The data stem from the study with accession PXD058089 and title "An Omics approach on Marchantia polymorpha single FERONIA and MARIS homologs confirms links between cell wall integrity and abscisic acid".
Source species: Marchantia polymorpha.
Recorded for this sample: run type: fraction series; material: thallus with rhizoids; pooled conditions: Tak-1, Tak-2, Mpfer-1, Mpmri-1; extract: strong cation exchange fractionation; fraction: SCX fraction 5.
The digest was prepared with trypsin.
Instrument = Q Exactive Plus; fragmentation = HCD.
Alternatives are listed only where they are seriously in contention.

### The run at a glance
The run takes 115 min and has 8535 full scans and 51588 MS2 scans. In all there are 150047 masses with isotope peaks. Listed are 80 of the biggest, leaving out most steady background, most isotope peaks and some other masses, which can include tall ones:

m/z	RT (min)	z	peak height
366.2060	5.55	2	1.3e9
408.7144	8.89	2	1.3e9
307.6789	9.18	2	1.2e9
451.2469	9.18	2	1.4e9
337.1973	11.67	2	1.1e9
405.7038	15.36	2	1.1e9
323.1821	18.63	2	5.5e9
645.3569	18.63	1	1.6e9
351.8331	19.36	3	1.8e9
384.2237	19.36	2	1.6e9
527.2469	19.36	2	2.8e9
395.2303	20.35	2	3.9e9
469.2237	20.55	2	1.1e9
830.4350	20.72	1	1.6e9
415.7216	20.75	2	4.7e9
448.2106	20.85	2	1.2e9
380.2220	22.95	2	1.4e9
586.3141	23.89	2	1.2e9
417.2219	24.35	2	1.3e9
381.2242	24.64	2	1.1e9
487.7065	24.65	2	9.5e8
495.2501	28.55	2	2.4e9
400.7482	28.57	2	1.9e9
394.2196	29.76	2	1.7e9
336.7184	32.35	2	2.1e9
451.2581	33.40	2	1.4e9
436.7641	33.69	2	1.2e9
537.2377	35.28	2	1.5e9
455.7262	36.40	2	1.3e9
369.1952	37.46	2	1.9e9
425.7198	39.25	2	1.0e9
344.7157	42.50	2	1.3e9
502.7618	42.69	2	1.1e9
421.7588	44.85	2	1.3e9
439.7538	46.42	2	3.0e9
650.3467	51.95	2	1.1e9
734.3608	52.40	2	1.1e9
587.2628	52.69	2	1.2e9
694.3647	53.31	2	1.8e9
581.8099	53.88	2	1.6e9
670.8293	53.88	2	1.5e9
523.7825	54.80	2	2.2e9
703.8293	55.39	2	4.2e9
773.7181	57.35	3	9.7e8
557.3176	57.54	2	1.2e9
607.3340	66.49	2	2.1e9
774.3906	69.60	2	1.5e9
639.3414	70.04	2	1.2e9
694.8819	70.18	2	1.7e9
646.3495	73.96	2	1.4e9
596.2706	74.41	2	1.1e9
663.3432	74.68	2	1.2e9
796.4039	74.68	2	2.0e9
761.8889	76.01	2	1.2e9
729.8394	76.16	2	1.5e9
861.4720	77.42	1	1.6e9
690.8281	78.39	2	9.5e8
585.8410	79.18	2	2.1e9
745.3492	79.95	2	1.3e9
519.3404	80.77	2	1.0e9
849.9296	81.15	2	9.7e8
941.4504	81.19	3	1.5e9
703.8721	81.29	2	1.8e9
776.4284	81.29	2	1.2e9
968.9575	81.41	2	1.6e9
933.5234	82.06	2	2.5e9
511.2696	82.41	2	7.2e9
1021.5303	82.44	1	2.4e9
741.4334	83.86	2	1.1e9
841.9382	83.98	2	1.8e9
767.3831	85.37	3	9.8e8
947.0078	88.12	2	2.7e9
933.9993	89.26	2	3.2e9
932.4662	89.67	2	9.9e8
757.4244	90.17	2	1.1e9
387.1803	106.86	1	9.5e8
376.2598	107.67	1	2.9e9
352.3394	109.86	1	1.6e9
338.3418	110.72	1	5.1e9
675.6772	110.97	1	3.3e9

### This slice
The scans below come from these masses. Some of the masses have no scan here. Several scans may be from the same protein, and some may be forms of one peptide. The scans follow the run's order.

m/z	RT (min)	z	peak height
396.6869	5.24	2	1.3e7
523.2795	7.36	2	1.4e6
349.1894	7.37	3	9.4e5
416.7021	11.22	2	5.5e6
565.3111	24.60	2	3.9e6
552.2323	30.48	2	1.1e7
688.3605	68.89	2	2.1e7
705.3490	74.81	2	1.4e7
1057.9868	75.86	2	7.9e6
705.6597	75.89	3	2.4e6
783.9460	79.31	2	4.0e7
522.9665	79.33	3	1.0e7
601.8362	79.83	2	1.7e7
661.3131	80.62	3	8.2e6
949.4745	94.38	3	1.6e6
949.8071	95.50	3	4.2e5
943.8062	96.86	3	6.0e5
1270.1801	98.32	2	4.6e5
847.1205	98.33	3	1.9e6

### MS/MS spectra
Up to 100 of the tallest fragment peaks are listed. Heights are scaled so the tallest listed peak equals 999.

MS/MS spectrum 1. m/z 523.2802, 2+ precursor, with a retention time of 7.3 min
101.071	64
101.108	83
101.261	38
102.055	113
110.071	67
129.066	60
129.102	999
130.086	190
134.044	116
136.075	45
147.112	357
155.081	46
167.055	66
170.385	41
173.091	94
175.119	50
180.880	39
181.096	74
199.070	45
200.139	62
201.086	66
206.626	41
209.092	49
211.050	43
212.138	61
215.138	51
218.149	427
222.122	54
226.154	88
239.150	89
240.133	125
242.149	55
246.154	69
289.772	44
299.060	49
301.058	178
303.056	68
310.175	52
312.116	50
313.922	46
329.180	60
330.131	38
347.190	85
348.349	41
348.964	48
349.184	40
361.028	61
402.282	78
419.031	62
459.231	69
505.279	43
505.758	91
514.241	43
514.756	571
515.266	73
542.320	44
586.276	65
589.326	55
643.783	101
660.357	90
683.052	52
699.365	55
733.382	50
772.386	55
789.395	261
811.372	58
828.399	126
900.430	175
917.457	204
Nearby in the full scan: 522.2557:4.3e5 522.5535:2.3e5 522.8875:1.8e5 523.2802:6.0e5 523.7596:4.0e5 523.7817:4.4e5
Best candidate: KQEAEIEAK (prob. 0.99)
Protein: Protein ECERIFERUM 7 (AXG93_4773s1560, A0A176WLJ8)
Explained peaks:
ion	m/z
y1-H2O	129.102
y2	218.149
y1	147.112
y7	789.395
y8	917.457
y1-NH3	130.086
y8-NH3	900.430
b7	828.399
b2-NH3	240.133
imm. E	102.055
y6	660.357
b2-H2O	239.150
y3	347.190
a1	101.108
y8²⁺	459.231
b5	586.276
imm. Q	101.071
y2-H2O	200.139
y3-H2O	329.180
b7-NH3	811.372
b6	699.365
y5	589.326
int(EAE-H2O)	312.116
int(EAE)	330.131

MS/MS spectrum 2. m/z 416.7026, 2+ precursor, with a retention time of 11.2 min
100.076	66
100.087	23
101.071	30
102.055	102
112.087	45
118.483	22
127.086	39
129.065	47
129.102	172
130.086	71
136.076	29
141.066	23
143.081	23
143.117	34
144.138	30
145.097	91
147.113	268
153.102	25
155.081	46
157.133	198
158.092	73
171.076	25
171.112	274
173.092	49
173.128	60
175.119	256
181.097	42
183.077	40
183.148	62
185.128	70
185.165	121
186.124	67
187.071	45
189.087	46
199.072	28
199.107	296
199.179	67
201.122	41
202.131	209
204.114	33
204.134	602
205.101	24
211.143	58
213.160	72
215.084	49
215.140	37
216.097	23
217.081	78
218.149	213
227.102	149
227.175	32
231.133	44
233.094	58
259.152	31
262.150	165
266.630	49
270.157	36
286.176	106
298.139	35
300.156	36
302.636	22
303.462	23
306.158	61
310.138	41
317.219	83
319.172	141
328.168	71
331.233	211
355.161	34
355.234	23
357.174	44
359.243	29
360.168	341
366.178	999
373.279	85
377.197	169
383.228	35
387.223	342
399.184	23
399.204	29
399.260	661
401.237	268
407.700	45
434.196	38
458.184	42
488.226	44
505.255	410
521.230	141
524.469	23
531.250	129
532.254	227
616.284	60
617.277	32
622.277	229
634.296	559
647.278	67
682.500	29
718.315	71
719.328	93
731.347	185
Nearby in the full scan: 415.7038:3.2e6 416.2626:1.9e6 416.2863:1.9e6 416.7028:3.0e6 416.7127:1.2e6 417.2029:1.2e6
Best candidate: TPEQAMR (prob. 0.99)
Protein: thiamine phosphate synthase (AXG93_1217s1600, A0A176VT76)
Explained peaks:
ion	m/z
y6²⁺	366.178
y5	634.296
y4	505.255
y3-NH3	360.168
b2	199.107
a2	171.112
y1	175.119
y6	731.347
y3	377.197
imm. E	102.055
y1-NH3	158.092
y2	306.158
y5-H2O	616.284
parent-H2O²⁺	407.700
imm. R-NH3	112.087
y4-NH3	488.226
y6-H2O²⁺	357.174
b2-H2O	181.097
b3-H2O	310.138
a3	300.156
int(PEQ)	355.161
imm. Q	101.071
Likely also present: LPTSGDSR, 2+, precursor 416.71. Ions: b2 211.143, y2 262.150, y4 434.196, y5 521.230, y6 622.277, y7 719.328

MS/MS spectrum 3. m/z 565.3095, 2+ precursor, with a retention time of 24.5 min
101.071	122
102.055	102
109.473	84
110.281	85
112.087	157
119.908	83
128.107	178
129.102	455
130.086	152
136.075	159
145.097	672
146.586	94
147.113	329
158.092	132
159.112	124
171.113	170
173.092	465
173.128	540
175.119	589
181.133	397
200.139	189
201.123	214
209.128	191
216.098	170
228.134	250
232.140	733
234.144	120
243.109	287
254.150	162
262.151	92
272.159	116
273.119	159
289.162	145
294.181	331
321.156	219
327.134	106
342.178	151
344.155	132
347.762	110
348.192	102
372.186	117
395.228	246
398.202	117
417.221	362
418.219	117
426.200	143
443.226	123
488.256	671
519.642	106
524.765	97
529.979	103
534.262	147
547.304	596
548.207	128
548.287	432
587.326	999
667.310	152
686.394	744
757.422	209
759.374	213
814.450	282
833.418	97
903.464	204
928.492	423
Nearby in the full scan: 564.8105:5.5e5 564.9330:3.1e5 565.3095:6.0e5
Best candidate: VTNGAVVAGAGGR at M+1 (prob. 0.99)
Protein: RRM domain-containing protein (MARPO_0015s0045, A0A2R6XGL5)
Explained peaks:
ion	m/z
y7	587.326
y8	686.394
y2	232.140
y6	488.256
y1	175.119
a2	173.128
y11	928.492
y5	417.221
int(NGA)	243.109
y10	814.450
int(GAV)	228.134
b2	201.123
y9	757.422
int(TN)	216.098
int(AV)	171.113
int(TNG)	273.119
imm. R-NH3	112.087
int(NGAV)	342.178
y3	289.162
b5-NH3	426.200
int(TNGA)	344.155
y1-NH3	158.092
b5	443.226
b4	372.186

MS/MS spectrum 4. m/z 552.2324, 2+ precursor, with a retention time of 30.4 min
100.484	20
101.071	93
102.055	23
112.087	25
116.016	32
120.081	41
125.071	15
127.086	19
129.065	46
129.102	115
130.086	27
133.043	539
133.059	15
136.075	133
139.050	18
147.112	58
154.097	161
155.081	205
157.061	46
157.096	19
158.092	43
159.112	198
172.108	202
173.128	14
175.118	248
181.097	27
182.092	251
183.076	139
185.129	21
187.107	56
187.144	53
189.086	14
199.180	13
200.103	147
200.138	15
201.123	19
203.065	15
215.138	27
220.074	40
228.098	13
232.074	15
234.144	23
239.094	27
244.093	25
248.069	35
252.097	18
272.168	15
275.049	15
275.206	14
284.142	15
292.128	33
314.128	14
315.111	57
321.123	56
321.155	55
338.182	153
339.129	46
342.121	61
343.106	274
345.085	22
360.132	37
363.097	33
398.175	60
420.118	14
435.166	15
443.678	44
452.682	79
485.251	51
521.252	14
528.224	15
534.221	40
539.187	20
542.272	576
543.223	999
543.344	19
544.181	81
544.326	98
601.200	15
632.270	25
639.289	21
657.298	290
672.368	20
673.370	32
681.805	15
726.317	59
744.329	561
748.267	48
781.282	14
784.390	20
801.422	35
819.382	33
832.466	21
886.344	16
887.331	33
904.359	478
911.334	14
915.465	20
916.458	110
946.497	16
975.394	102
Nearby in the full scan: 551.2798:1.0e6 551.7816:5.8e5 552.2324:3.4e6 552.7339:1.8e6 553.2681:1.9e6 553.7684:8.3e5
Best candidate: QAC(cam)SDGFYR (prob. 0.99)
Protein: Heme-binding protein 2 (AXG93_2931s1350, A0A176VX92)
Explained peaks:
ion	m/z
parent-H2O²⁺	543.223
y4	542.272
y6	744.329
imm. C(cam)	133.043
y7	904.359
y5	657.298
b3-NH3	343.106
b2-H2O	182.092
y1	175.118
a2	172.108
y2	338.182
b2	200.103
b2-NH3	183.076
imm. Y	136.075
y8	975.394
a1	101.071
b5-H2O	544.181
y7²⁺	452.682
b3-H2O	342.121
y6-H2O	726.317
y2-NH3	321.155
y3	485.251
b7-H2O	748.267
y7-H2O²⁺	443.678
y1-NH3	158.092
imm. F	120.081
int(C(cam)S-CO)	220.074
b3	360.132
int(C(cam)S)	248.069
int(C(cam)SD)	363.097
y7-NH3	887.331
imm. R-NH3	112.087
int(C(cam)SD-H2O)	345.085
y5-H2O	639.289
y7-H2O	886.344
int(AC(cam))	232.074
int(SD)	203.065
b6-H2O	601.200
b8-H2O	911.334
int(C(cam)SDG)	420.118

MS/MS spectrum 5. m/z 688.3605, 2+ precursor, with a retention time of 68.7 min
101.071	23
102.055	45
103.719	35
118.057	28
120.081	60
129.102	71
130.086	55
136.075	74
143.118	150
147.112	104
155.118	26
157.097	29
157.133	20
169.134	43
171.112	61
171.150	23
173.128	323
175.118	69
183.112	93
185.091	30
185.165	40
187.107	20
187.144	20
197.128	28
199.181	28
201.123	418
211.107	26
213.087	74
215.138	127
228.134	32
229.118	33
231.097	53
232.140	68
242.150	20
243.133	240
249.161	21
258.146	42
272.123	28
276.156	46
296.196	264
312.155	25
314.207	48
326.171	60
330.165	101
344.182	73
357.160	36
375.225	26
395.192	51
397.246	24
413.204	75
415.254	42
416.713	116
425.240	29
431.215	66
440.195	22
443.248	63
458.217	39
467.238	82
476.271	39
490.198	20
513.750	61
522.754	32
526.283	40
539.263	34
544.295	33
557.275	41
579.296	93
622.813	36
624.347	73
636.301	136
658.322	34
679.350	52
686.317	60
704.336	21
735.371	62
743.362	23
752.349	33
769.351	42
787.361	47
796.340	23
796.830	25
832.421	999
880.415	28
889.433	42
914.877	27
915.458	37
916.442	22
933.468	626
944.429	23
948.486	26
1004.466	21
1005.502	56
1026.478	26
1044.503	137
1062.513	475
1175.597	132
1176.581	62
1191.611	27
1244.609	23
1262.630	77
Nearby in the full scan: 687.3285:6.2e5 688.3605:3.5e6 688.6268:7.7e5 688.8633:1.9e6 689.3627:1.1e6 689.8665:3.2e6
Best candidate: LSIETPVC(cam)TVEK (prob. 0.99)
Protein: Heme-binding protein 2 (AXG93_2931s1350, A0A176VX92)
Explained peaks:
ion	m/z
y7	832.421
y8	933.468
y9	1062.513
b2	201.123
a2	173.128
b3-H2O	296.196
int(IE)	243.133
y9-H2O	1044.503
y5	636.301
y10	1175.597
int(IE-CO)	215.138
y7²⁺	416.713
y1	147.112
int(SIE)	330.165
y10-H2O²⁺	579.296
b2-H2O	183.112
y8²⁺	467.238
y11	1262.630
int(ET-H2O)	213.087
int(IET)	344.182
y1-H2O	129.102
int(SIET)	431.215
b4	443.248
y6	735.371
int(IET-H2O)	326.171
int(PVC(cam)TVE)	686.317
y1-NH3	130.086
int(ET)	231.097
parent-H2O²⁺	679.350
b3	314.207
y2	276.156
imm. E	102.055
int(PV-CO)	169.134
a4	415.254
y2-H2O	258.146
int(PVC(cam)TV)	557.275
b5-H2O	526.283
y4	476.271
y8-H2O	915.458
y11-H2O²⁺	622.813
int(PVC(cam))	357.160
b5	544.295
int(VE)	229.118
y9-H2O²⁺	522.754
b4-H2O	425.240
int(PV)	197.128
y3	375.225
int(VE-H2O)	211.107
int(SIE-H2O)	312.155
y11-H2O	1244.609
y8-NH3	916.442
int(C(cam)TVE)	490.198

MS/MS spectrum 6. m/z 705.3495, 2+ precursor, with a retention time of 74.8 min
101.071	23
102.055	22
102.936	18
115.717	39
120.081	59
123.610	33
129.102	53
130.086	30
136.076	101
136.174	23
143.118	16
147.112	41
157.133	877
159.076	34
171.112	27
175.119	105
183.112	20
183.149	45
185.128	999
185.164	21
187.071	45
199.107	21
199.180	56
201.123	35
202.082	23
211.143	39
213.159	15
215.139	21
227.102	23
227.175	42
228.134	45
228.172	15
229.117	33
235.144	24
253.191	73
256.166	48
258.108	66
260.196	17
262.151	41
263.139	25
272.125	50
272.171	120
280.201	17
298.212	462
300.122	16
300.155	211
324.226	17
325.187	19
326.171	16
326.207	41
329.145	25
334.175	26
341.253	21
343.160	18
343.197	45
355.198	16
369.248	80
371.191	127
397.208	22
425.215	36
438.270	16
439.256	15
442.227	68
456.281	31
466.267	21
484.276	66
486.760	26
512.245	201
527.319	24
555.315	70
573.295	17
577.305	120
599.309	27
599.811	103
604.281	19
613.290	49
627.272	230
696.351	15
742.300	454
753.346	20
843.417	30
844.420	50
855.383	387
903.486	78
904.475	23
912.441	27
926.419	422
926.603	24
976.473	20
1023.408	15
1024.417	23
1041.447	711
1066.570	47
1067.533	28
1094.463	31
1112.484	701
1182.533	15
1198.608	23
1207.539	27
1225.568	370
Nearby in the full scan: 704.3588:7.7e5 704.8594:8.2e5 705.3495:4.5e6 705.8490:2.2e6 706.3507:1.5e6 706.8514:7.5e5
Best candidate: AILADALDDSYSR (prob. 0.99)
Protein: thiamine phosphate synthase (AXG93_1217s1600, A0A176VT76)
Explained peaks:
ion	m/z
b2	185.128
a2	157.133
y9	1041.447
y10	1112.484
b3	298.212
y6	742.300
y8	926.419
y7	855.383
y11	1225.568
y5	627.272
int(LAD)	300.155
y4	512.245
int(LADA)	371.191
y1	175.119
imm. Y	136.076
b4	369.248
b6	555.315
b5	484.276
int(ADA)	258.108
int(IL-CO)	199.180
y11²⁺	613.290
int(AD)	187.071
int(IL)	227.175
y2	262.151
y3	425.215
int(LD-CO)	201.123
int(AD-CO)	159.076
int(LD)	229.117
a5	456.281
a6	527.319
y9-NH3	1024.417
b5-H2O	466.267
a4	341.253
y11-H2O²⁺	604.281
b3-H2O	280.201

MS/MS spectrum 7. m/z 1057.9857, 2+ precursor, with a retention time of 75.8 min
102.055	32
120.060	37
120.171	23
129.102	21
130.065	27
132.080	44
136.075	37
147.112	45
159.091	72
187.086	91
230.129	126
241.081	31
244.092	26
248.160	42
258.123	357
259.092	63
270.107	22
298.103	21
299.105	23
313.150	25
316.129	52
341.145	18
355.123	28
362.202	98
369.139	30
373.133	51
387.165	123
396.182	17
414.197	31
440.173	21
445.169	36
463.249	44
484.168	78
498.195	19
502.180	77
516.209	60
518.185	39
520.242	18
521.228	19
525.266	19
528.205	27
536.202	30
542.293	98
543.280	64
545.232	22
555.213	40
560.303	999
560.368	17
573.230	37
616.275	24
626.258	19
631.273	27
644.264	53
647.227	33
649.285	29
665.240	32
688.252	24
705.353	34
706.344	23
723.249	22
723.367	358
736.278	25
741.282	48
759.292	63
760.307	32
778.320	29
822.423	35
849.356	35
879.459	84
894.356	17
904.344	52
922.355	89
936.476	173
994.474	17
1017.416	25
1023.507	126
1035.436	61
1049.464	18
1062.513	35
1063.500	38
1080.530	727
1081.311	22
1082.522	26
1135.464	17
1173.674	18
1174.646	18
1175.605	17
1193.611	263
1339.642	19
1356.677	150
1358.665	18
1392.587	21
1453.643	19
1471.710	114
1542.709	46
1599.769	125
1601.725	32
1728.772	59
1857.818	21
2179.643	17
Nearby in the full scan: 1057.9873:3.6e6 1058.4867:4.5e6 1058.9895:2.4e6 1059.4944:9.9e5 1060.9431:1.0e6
Best candidate: AWEEGADYIGSGGVYPTNTK (prob. 0.99)
Protein: thiamine phosphate synthase (AXG93_1217s1600, A0A176VT76)
Explained peaks:
ion	m/z
y5	560.303
y11	1080.530
y6	723.367
b2	258.123
y12	1193.611
y9	936.476
y13	1356.677
y10	1023.507
a2	230.129
y16	1599.769
b3	387.165
y14	1471.710
y3	362.202
y5-H2O	542.293
b8	922.355
y8	879.459
imm. W	159.091
y5-NH3	543.280
b7	759.292
int(EE)	259.092
b9	1035.436
b4	516.209
b6	644.264
int(WE)	316.129
b8-H2O	904.344
int(EGAD)	373.133
b7-H2O	741.282
y1	147.112
y4	463.249
y2	248.160
b5-H2O	555.213
y11-NH3	1063.500
imm. Y	136.075
b5	573.230
int(WEE)	445.169
y11-H2O	1062.513
y6-H2O	705.353
imm. E	102.055
int(PTNT)	414.197
int(EE-H2O)	241.081
int(GAD)	244.092
int(PTN)	313.150
a6	616.275
y6-NH3	706.344
a5	545.232
y1-H2O	129.102
b4-H2O	498.195
y13-NH3	1339.642
b6-H2O	626.258
parent-NH3²⁺	1049.464
y12-H2O	1175.605
a8	894.356

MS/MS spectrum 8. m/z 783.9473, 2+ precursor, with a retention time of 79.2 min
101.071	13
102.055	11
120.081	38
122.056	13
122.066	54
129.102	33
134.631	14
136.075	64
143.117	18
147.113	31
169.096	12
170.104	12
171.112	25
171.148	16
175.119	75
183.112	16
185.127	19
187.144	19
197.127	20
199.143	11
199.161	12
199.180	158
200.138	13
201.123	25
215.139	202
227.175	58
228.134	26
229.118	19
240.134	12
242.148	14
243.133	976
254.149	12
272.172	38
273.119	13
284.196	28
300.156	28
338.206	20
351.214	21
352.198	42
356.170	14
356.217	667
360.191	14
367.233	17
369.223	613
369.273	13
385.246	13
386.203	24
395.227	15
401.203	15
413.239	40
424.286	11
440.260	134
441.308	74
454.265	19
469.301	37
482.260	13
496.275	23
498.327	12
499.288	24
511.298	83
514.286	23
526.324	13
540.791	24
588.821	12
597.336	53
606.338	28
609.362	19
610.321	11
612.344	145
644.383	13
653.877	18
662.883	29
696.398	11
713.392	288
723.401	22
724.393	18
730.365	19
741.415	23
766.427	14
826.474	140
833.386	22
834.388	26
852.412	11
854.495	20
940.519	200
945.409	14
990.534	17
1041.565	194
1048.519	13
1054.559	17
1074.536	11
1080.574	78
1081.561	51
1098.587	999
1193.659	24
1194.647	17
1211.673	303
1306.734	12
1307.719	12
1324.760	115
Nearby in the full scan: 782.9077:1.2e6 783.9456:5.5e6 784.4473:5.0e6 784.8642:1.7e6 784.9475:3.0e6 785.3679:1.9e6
Best candidate: IELIGTNLTTAAPPR (prob. 0.99)
Protein: RRM domain-containing protein (MARPO_0015s0045, A0A2R6XGL5)
Explained peaks:
ion	m/z
y11	1098.587
b2	243.133
b3	356.217
y3	369.223
y12	1211.673
y7	713.392
a2	215.139
y9	940.519
y10	1041.565
int(LI-CO)	199.180
y6	612.344
y8	826.474
y4	440.260
y13	1324.760
y5	511.298
y11-H2O	1080.574
y1	175.119
a4	441.308
int(LI)	227.175
y12-H2O²⁺	597.336
y11-NH3	1081.561
y3-NH3	352.198
int(ELIG)	413.239
y2	272.172
b4	469.301
y13²⁺	662.883
int(LIG)	284.196
y12²⁺	606.338
int(NL)	228.134
int(IG)	171.112
y12-H2O	1193.659
int(IGTN)	386.203
y11-H2O²⁺	540.791
b7	741.415
b7-H2O	723.401
y3-H2O	351.214
b3-H2O	338.206
b8	854.495
b6-H2O	609.362
b7-NH3	724.393
y13-H2O²⁺	653.877
int(IG-CO)	143.117
y12-NH3	1194.647
int(GTN)	273.119
int(LIGT)	385.246
int(NL-CO)	200.138
b5	526.324
y13-H2O	1306.734
int(AP)	169.096
a5	498.327
y13-NH3	1307.719
int(AAP)	240.134
imm. E	102.055

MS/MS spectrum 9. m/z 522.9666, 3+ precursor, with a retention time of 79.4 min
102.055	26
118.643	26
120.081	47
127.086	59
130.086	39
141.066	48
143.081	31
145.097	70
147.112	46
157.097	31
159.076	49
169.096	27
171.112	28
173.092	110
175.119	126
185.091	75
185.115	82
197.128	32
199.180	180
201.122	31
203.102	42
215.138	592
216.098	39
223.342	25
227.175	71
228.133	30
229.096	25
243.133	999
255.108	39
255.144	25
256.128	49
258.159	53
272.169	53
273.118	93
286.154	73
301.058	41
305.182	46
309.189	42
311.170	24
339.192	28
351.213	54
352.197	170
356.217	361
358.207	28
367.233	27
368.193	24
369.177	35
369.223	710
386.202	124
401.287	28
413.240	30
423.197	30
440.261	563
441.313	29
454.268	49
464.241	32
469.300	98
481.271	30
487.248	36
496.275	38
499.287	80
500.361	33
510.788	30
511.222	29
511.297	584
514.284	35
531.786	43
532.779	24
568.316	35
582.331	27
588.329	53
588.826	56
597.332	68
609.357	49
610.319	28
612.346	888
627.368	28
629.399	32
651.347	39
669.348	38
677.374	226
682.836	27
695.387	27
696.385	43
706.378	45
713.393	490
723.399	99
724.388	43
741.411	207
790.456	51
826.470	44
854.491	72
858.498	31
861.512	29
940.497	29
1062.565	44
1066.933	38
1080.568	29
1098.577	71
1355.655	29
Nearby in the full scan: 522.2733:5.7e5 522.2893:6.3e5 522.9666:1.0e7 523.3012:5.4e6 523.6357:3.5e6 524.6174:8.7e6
Same neutral mass as scan 8, at another charge and at about the same time. Recurring here: that scan's y2, y3, y4, y5, y6, y7, y8 and y11.
Best candidate: IELIGTNLTTAAPPR (prob. 0.99)
Protein: RRM domain-containing protein (MARPO_0015s0045, A0A2R6XGL5)
Explained peaks:
ion	m/z
b2	243.133
y6	612.346
y3	369.223
a2	215.138
y5	511.297
y4	440.261
y7	713.393
b3	356.217
b7	741.411
int(LI-CO)	199.180
y3-NH3	352.197
y1	175.119
int(IGTN)	386.202
int(TA)	173.092
b7-H2O	723.399
b4	469.300
int(GTN)	273.118
y3²⁺	185.115
int(TT-H2O)	185.091
b8	854.491
int(LI)	227.175
y11	1098.577
int(TA-CO)	145.097
y12-H2O²⁺	597.332
y3-H2O	351.213
y2	272.169
int(GT)	159.076
b6-H2O	609.357
int(GT-H2O)	141.066
y8	826.470
b7-NH3	724.388
int(TT)	203.102
int(TN)	216.098
int(GTN-H2O)	255.108
int(AA)	143.081
int(ELIG)	413.240
int(NL)	228.133
y11-H2O	1080.568
b6	627.368
int(IG)	171.112
y7-H2O	695.387
int(AP)	169.096
imm. E	102.055
y2-NH3	255.144

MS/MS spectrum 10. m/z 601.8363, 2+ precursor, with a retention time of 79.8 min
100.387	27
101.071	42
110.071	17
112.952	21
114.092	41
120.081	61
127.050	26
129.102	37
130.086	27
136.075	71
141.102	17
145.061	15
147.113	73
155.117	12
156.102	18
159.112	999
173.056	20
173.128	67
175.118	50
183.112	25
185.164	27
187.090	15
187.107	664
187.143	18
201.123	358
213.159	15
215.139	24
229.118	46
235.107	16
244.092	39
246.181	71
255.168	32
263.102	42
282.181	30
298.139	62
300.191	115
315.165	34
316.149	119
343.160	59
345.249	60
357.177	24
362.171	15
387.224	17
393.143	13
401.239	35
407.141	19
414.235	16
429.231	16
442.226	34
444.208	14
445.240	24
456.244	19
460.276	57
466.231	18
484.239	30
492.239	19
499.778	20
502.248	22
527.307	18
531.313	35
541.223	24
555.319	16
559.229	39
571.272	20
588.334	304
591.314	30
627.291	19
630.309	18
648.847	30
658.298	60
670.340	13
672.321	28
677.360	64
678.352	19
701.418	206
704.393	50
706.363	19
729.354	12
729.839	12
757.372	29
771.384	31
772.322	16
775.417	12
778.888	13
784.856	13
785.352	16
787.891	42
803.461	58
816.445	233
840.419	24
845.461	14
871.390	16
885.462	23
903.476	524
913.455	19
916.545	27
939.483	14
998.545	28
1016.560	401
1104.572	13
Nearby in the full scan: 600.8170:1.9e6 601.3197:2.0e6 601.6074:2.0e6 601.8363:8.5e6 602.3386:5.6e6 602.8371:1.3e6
Best candidate: SVLSDIGADVVK (prob. 0.99)
Protein: thiamine phosphate synthase (AXG93_1217s1600, A0A176VT76)
Explained peaks:
ion	m/z
a2	159.112
b2	187.107
y9	903.476
y10	1016.560
int(LS)	201.123
y6	588.334
y8	816.445
y7	701.418
int(LSD)	316.149
b3	300.191
y1	147.113
y2	246.181
int(LS-CO)	173.128
int(LSD-H2O)	298.139
y3	345.249
int(GADV)	343.160
y4	460.276
int(GAD)	244.092
y1-H2O	129.102
y5	531.313
b3-H2O	282.181
b5-H2O	484.239
y10-H2O	998.545
y1-NH3	130.086
int(VL-CO)	185.164
int(LS-H2O)	183.112
int(DIGA)	357.177
y9-H2O	885.462
b5	502.248
y10-H2O²⁺	499.778
b4	387.224
int(LSDI)	429.231
int(VL)	213.159
b10-H2O	939.483
Likely also present: DIYDAGDHLVLVTTDR, 3+, precursor 601.64. Ions: y1 175.118, b2 229.118, y4 492.239, y6 704.393, y7 803.461, y8 916.545

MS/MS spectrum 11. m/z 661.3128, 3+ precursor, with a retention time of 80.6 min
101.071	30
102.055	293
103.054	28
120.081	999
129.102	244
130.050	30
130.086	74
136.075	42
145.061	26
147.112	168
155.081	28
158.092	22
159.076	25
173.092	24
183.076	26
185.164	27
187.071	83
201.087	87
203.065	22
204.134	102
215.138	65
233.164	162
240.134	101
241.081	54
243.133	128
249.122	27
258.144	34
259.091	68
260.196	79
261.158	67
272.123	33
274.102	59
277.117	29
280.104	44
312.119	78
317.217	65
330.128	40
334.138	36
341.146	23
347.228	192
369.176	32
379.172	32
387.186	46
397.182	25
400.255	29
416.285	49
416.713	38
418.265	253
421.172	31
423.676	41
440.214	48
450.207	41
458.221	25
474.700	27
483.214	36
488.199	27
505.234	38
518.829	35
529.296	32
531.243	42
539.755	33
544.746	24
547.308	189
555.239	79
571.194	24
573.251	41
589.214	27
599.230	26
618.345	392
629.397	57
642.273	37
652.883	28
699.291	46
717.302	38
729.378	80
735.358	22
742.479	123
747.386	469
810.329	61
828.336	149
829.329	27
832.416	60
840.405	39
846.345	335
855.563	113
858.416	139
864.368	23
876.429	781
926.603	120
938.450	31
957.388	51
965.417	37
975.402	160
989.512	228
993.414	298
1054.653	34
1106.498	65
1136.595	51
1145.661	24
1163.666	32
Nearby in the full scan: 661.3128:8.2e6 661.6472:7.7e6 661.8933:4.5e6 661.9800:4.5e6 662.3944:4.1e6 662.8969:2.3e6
Best candidate: EKEADSGEFLEEAEASLK (prob. 0.99)
Protein: thiamine phosphate synthase (AXG93_1217s1600, A0A176VT76)
Explained peaks:
ion	m/z
imm. F	120.081
y8	876.429
y7	747.386
y6	618.345
b8	846.345
b9	993.414
a1	102.055
y4	418.265
y1-H2O	129.102
y9	989.512
y3	347.228
y5	547.308
y1	147.112
int(FL-CO)	233.164
b9-H2O	975.402
b8-H2O	828.336
y8-H2O	858.416
int(LE)	243.133
b2-H2O	240.134
int(EA)	201.087
int(AD)	187.071
y7-H2O	729.378
y2	260.196
b5-H2O	555.239
int(EEA-H2O)	312.119
y1-NH3	130.086
int(EE)	259.091
int(FL)	261.158
b10	1106.498
int(LE-CO)	215.138
int(ADS)	274.102
int(EE-H2O)	241.081
b4-H2O	440.214
b7-H2O	699.291
b3	387.186
b8²⁺	423.676
b5	573.251
int(EEA)	330.128
b7	717.302
b6-H2O	642.273
a9	965.417
int(GEF)	334.138
b2	258.144
int(AEA)	272.123
b3-H2O	369.176
y5-H2O	529.296
int(SGEF)	421.172
int(EF)	277.117
y4-H2O	400.255
int(EF-CO)	249.122
int(SG)	145.061
int(EA-H2O)	183.076
int(AS)	159.076
b4	458.221
b10-H2O²⁺	544.746
int(EA-CO)	173.092
int(DS)	203.065

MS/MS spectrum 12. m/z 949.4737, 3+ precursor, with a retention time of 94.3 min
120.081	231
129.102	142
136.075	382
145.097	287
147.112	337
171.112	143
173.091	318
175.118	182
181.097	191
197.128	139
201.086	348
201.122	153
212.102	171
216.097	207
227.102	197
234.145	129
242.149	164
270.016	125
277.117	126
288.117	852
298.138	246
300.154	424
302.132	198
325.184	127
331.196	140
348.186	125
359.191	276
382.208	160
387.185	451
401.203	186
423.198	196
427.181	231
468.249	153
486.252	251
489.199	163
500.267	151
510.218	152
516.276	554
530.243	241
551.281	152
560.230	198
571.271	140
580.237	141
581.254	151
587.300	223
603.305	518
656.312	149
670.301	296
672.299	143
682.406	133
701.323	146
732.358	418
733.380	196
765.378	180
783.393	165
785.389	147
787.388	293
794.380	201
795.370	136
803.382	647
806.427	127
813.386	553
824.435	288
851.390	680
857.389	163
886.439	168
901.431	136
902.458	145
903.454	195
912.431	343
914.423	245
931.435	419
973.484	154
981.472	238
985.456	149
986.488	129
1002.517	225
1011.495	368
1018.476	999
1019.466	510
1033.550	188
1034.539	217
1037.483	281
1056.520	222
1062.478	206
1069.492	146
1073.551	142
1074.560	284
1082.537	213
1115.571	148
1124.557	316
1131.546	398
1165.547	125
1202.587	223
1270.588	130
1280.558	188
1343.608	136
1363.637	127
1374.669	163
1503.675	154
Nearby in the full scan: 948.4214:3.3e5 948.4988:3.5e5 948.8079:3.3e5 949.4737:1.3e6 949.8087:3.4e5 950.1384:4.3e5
Best candidate: AEVVTPNLPEASMLLDGASVGTLEEM(ox)R at M+1 (prob. 0.90)
Protein: thiamine phosphate synthase (AXG93_1217s1600, A0A176VT76)
Explained peaks:
ion	m/z
y7	851.390
y9-H2O	1019.466
b3	300.154
b2	201.086
a2	173.091
y7-CH4SO	787.388
b8	824.435
y9	1037.483
y6	794.380
y12	1280.558
y1	175.118
y9-CH4SO	973.484
b5	500.267
y4	580.237
b8-H2O	806.427
y11	1165.547

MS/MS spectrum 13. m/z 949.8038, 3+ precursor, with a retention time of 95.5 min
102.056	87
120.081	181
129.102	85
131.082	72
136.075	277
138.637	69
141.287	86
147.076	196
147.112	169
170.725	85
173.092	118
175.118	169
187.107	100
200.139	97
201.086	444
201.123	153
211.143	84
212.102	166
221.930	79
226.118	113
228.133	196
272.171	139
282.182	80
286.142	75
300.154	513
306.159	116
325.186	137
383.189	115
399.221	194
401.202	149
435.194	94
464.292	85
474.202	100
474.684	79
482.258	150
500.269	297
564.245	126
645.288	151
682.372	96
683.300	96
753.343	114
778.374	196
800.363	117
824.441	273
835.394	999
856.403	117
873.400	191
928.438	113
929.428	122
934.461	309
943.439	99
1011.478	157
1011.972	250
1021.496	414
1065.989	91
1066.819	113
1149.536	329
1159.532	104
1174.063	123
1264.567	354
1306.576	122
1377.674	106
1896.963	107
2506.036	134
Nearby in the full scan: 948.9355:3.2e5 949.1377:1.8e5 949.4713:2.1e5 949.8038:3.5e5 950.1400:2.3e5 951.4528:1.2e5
Best candidate: AEVVTPNLPEASM(ox)LLDGASVGTLEEMR at M+2 (prob. 0.95)
Protein: thiamine phosphate synthase (AXG93_1217s1600, A0A176VT76)
Explained peaks:
ion	m/z
y7	835.394
b3	300.154
b2	201.086
y9	1021.496
y12	1264.567
y11	1149.536
y8	934.461
b5	500.269
b8	824.441
y19²⁺+i	1011.972
y6	778.374
int(NL)	228.133
b4	399.221
y1	175.118
int(PN)	212.102
y19²⁺	1011.478
int(VT)	201.123
int(PEASM(ox)L)	645.288
b5-H2O	482.258
int(GTLE)	401.202
int(PNL)	325.186
y4	564.245
a2	173.092
y2	306.159
y13	1377.674
int(SV)	187.107
int(NL-CO)	200.139
y3	435.194
imm. E	102.056
int(LP)	211.143

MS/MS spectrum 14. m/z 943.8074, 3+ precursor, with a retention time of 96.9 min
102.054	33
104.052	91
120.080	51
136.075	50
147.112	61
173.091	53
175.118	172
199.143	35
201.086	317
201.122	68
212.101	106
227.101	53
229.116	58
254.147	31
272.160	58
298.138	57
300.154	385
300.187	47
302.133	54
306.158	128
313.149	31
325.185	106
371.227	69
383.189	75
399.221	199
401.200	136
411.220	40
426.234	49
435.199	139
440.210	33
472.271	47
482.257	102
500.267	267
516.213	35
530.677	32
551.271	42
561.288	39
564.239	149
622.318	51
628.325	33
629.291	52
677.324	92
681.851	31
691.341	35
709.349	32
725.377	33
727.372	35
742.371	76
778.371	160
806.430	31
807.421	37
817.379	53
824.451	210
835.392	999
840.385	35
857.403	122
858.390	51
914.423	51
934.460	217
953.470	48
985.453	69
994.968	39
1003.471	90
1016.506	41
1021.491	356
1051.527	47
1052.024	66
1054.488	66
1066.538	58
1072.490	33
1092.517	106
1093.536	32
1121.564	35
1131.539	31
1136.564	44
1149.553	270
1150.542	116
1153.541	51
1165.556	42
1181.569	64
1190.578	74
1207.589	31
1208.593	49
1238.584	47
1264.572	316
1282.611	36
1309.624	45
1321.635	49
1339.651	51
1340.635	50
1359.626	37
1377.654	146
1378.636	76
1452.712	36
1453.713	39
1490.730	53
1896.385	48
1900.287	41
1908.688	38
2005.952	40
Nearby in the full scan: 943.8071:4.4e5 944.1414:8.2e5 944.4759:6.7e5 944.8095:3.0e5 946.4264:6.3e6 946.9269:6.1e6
Best candidate: AEVVTPNLPEASMLLDGASVGTLEEMR (prob. 0.99)
Protein: thiamine phosphate synthase (AXG93_1217s1600, A0A176VT76)
Explained peaks:
ion	m/z
y7	835.392
b3	300.154
y9	1021.491
b2	201.086
y12	1264.572
y11	1149.553
b5	500.267
y8	934.460
b8	824.451
b4	399.221
y1	175.118
y6	778.371
y4	564.239
y13	1377.654
y3	435.199
int(GTLE)	401.200
y2	306.158
int(PN)	212.101
y10	1092.517
int(PNL)	325.185
b5-H2O	482.257
y5	677.324
imm. M	104.052
y19²⁺	1003.471
b12-H2O	1190.578
a4	371.227
int(VT)	201.122
int(EV)	229.116
a3	272.160
int(PEA)	298.138
int(PE)	227.101
a2	173.091
y7-H2O	817.379
y14	1490.730
int(PEASML)	629.291
b13	1339.651
int(PNLPEA)	622.318
b13-H2O	1321.635
int(TPNL)	426.234
b12	1208.593
int(VVT)	300.187
a5	472.271
y22²⁺	1165.556
int(LPEA)	411.220
y19	2005.952
b14+i	1453.713
y19-NH3²⁺	994.968
b8-NH3	807.421
b14	1452.712
b11	1121.564
int(VV)	199.143
imm. E	102.054
int(TPN)	313.149
y11-H2O	1131.539
y23-NH3²⁺	1207.589
b8-H2O	806.430

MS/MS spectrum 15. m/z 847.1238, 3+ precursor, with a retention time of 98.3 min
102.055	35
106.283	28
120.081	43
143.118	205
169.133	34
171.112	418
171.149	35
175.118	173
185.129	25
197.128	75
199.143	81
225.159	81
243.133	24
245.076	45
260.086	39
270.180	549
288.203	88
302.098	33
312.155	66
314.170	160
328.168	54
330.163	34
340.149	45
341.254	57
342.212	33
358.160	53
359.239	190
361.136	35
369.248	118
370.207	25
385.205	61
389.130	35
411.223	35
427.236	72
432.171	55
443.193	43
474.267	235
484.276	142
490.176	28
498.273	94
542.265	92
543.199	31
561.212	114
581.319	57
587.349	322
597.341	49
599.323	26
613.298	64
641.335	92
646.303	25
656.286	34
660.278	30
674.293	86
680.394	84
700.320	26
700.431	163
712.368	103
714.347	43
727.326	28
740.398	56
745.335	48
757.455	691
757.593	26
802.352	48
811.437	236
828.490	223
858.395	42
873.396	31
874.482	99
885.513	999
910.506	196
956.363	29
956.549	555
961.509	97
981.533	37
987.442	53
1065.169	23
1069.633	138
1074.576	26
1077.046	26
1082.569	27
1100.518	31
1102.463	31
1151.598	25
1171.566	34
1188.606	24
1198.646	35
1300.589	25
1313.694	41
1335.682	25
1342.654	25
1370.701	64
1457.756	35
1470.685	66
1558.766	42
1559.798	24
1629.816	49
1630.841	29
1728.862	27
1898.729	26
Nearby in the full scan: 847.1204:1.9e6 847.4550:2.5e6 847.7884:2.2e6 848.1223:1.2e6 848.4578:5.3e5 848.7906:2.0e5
Best candidate: AVVVDPVMVATSGDELAGAGILDALR (prob. 0.99)
Protein: thiamine phosphate synthase (AXG93_1217s1600, A0A176VT76)
Explained peaks:
ion	m/z
y9	885.513
y7	757.455
y10	956.549
b3	270.180
b2	171.112
y5	587.349
b8	811.437
y4	474.267
y8	828.490
a2	143.118
b9	910.506
y3	359.239
y1	175.118
y6	700.431
int(VVD)	314.170
b5	484.276
y11	1069.633
b4	369.248
int(PVMVA)	498.273
y2	288.203
b7	680.394
int(VV)	199.143
int(PV)	197.128
int(PVMV)	427.236
int(VDP)	312.155
a4	341.254
int(PVM)	328.168
int(DEL)	358.160
int(DEL-H2O)	340.149
int(DE)	245.076
int(DPVM)	443.193
y13	1313.694
int(SGD)	260.086
b10	981.533
int(VV-CO)	171.149
int(SGDE)	389.130
y15	1457.756
imm. E	102.055
int(TSGD)	361.136
int(VVDP)	411.223
int(PV-CO)	169.133
y3-NH3	342.212
int(GDE)	302.098
y22-H2O²⁺	1077.046
int(PVMVAT)	599.323
int(LA)	185.129
int(EL)	243.133

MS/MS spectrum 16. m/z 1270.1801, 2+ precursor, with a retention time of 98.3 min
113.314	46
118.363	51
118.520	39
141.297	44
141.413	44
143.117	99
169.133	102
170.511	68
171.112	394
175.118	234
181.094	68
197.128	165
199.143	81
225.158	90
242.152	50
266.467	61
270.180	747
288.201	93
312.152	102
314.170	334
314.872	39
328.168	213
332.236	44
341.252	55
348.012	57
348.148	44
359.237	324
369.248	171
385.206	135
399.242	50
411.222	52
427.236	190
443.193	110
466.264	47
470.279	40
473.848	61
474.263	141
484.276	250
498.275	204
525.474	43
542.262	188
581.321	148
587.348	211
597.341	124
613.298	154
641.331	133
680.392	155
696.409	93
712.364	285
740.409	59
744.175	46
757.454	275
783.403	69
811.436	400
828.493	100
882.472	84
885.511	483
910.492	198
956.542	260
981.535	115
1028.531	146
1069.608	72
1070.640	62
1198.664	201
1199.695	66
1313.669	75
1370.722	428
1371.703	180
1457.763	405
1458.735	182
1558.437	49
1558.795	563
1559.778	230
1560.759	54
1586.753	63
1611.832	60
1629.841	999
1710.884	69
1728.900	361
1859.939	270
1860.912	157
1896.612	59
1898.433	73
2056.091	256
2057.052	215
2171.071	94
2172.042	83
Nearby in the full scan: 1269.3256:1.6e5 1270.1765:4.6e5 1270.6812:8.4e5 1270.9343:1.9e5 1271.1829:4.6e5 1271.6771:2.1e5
Same neutral mass as scan 15, at another charge and at about the same time. Recurring here: scan 15's y3, y4, y5, y7, y8, y9, y10 and y15.
Best candidate: AVVVDPVMVATSGDELAGAGILDALR (prob. 0.99)
Protein: thiamine phosphate synthase (AXG93_1217s1600, A0A176VT76)
Explained peaks:
ion	m/z
y17	1629.841
b3	270.180
y16	1558.795
y9	885.511
y14	1370.722
y15	1457.763
b8	811.436
b2	171.112
y18	1728.900
int(VVD)	314.170
y3	359.237
y7	757.454
y19	1859.939
y10	956.542
y21	2056.091
b5	484.276
y1	175.118
int(PVM)	328.168
y5	587.348
int(PVMVA)	498.275
y12	1198.664
b9	910.492
int(PVMV)	427.236
b4	369.248
int(PV)	197.128
b7	680.392
b6	581.321
y21²⁺	1028.531
y4	474.263
b10	981.535
int(DPVM)	443.193
int(PV-CO)	169.133
int(VDP)	312.152
y8	828.493
a2	143.117
y22	2171.071
y2	288.201
int(VV)	199.143
y18-H2O	1710.884
y17-H2O	1611.832
a4	341.252
int(VVDP)	411.222
b5-H2O	466.264

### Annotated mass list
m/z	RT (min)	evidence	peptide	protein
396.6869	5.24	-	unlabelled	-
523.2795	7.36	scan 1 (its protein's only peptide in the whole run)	KQEAEIEAK	Protein ECERIFERUM 7 (A0A176WLJ8) (rests on one peptide)
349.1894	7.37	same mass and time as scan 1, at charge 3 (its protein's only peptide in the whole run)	KQEAEIEAK	Protein ECERIFERUM 7 (A0A176WLJ8) (rests on one peptide)
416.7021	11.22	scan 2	TPEQAMR	thiamine phosphate synthase (A0A176VT76)
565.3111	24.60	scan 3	VTNGAVVAGAGGR at M+1	RRM domain-containing protein (A0A2R6XGL5)
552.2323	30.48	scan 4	QAC(cam)SDGFYR	Heme-binding protein 2 (A0A176VX92)
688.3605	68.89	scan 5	LSIETPVC(cam)TVEK	Heme-binding protein 2 (A0A176VX92)
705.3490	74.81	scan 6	AILADALDDSYSR	thiamine phosphate synthase (A0A176VT76)
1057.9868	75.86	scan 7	AWEEGADYIGSGGVYPTNTK	thiamine phosphate synthase (A0A176VT76)
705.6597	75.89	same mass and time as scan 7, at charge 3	AWEEGADYIGSGGVYPTNTK	thiamine phosphate synthase (A0A176VT76)
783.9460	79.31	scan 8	IELIGTNLTTAAPPR	RRM domain-containing protein (A0A2R6XGL5)
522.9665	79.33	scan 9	IELIGTNLTTAAPPR	RRM domain-containing protein (A0A2R6XGL5)
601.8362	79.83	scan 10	SVLSDIGADVVK	thiamine phosphate synthase (A0A176VT76)
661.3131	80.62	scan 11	EKEADSGEFLEEAEASLK	thiamine phosphate synthase (A0A176VT76)
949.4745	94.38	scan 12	AEVVTPNLPEASMLLDGASVGTLEEM(ox)R at M+1	thiamine phosphate synthase (A0A176VT76)
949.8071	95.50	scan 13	AEVVTPNLPEASM(ox)LLDGASVGTLEEMR at M+2	thiamine phosphate synthase (A0A176VT76)
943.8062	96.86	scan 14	AEVVTPNLPEASMLLDGASVGTLEEMR	thiamine phosphate synthase (A0A176VT76)
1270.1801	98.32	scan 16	AVVVDPVMVATSGDELAGAGILDALR	thiamine phosphate synthase (A0A176VT76)
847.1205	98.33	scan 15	AVVVDPVMVATSGDELAGAGILDALR	thiamine phosphate synthase (A0A176VT76)

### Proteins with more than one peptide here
- Scans 2, 6, 7, 10, 11, 12, 13, 14, 15 and 16: 7 peptides of thiamine phosphate synthase (AXG93_1217s1600, A0A176VT76). These scans cover residues 112-123, 173-198, 219-245, 406-423, 477-503 and 572-584 of its 586 residues.
- Scans 3, 8 and 9: 2 peptides of RRM domain-containing protein (MARPO_0015s0045, A0A2R6XGL5). These scans cover residues 179-206 of its 295 residues.
- Scans 4 and 5: 2 peptides of Heme-binding protein 2 (AXG93_2931s1350, A0A176VX92). These scans cover residues 53-64 and 92-100 of its 227 residues.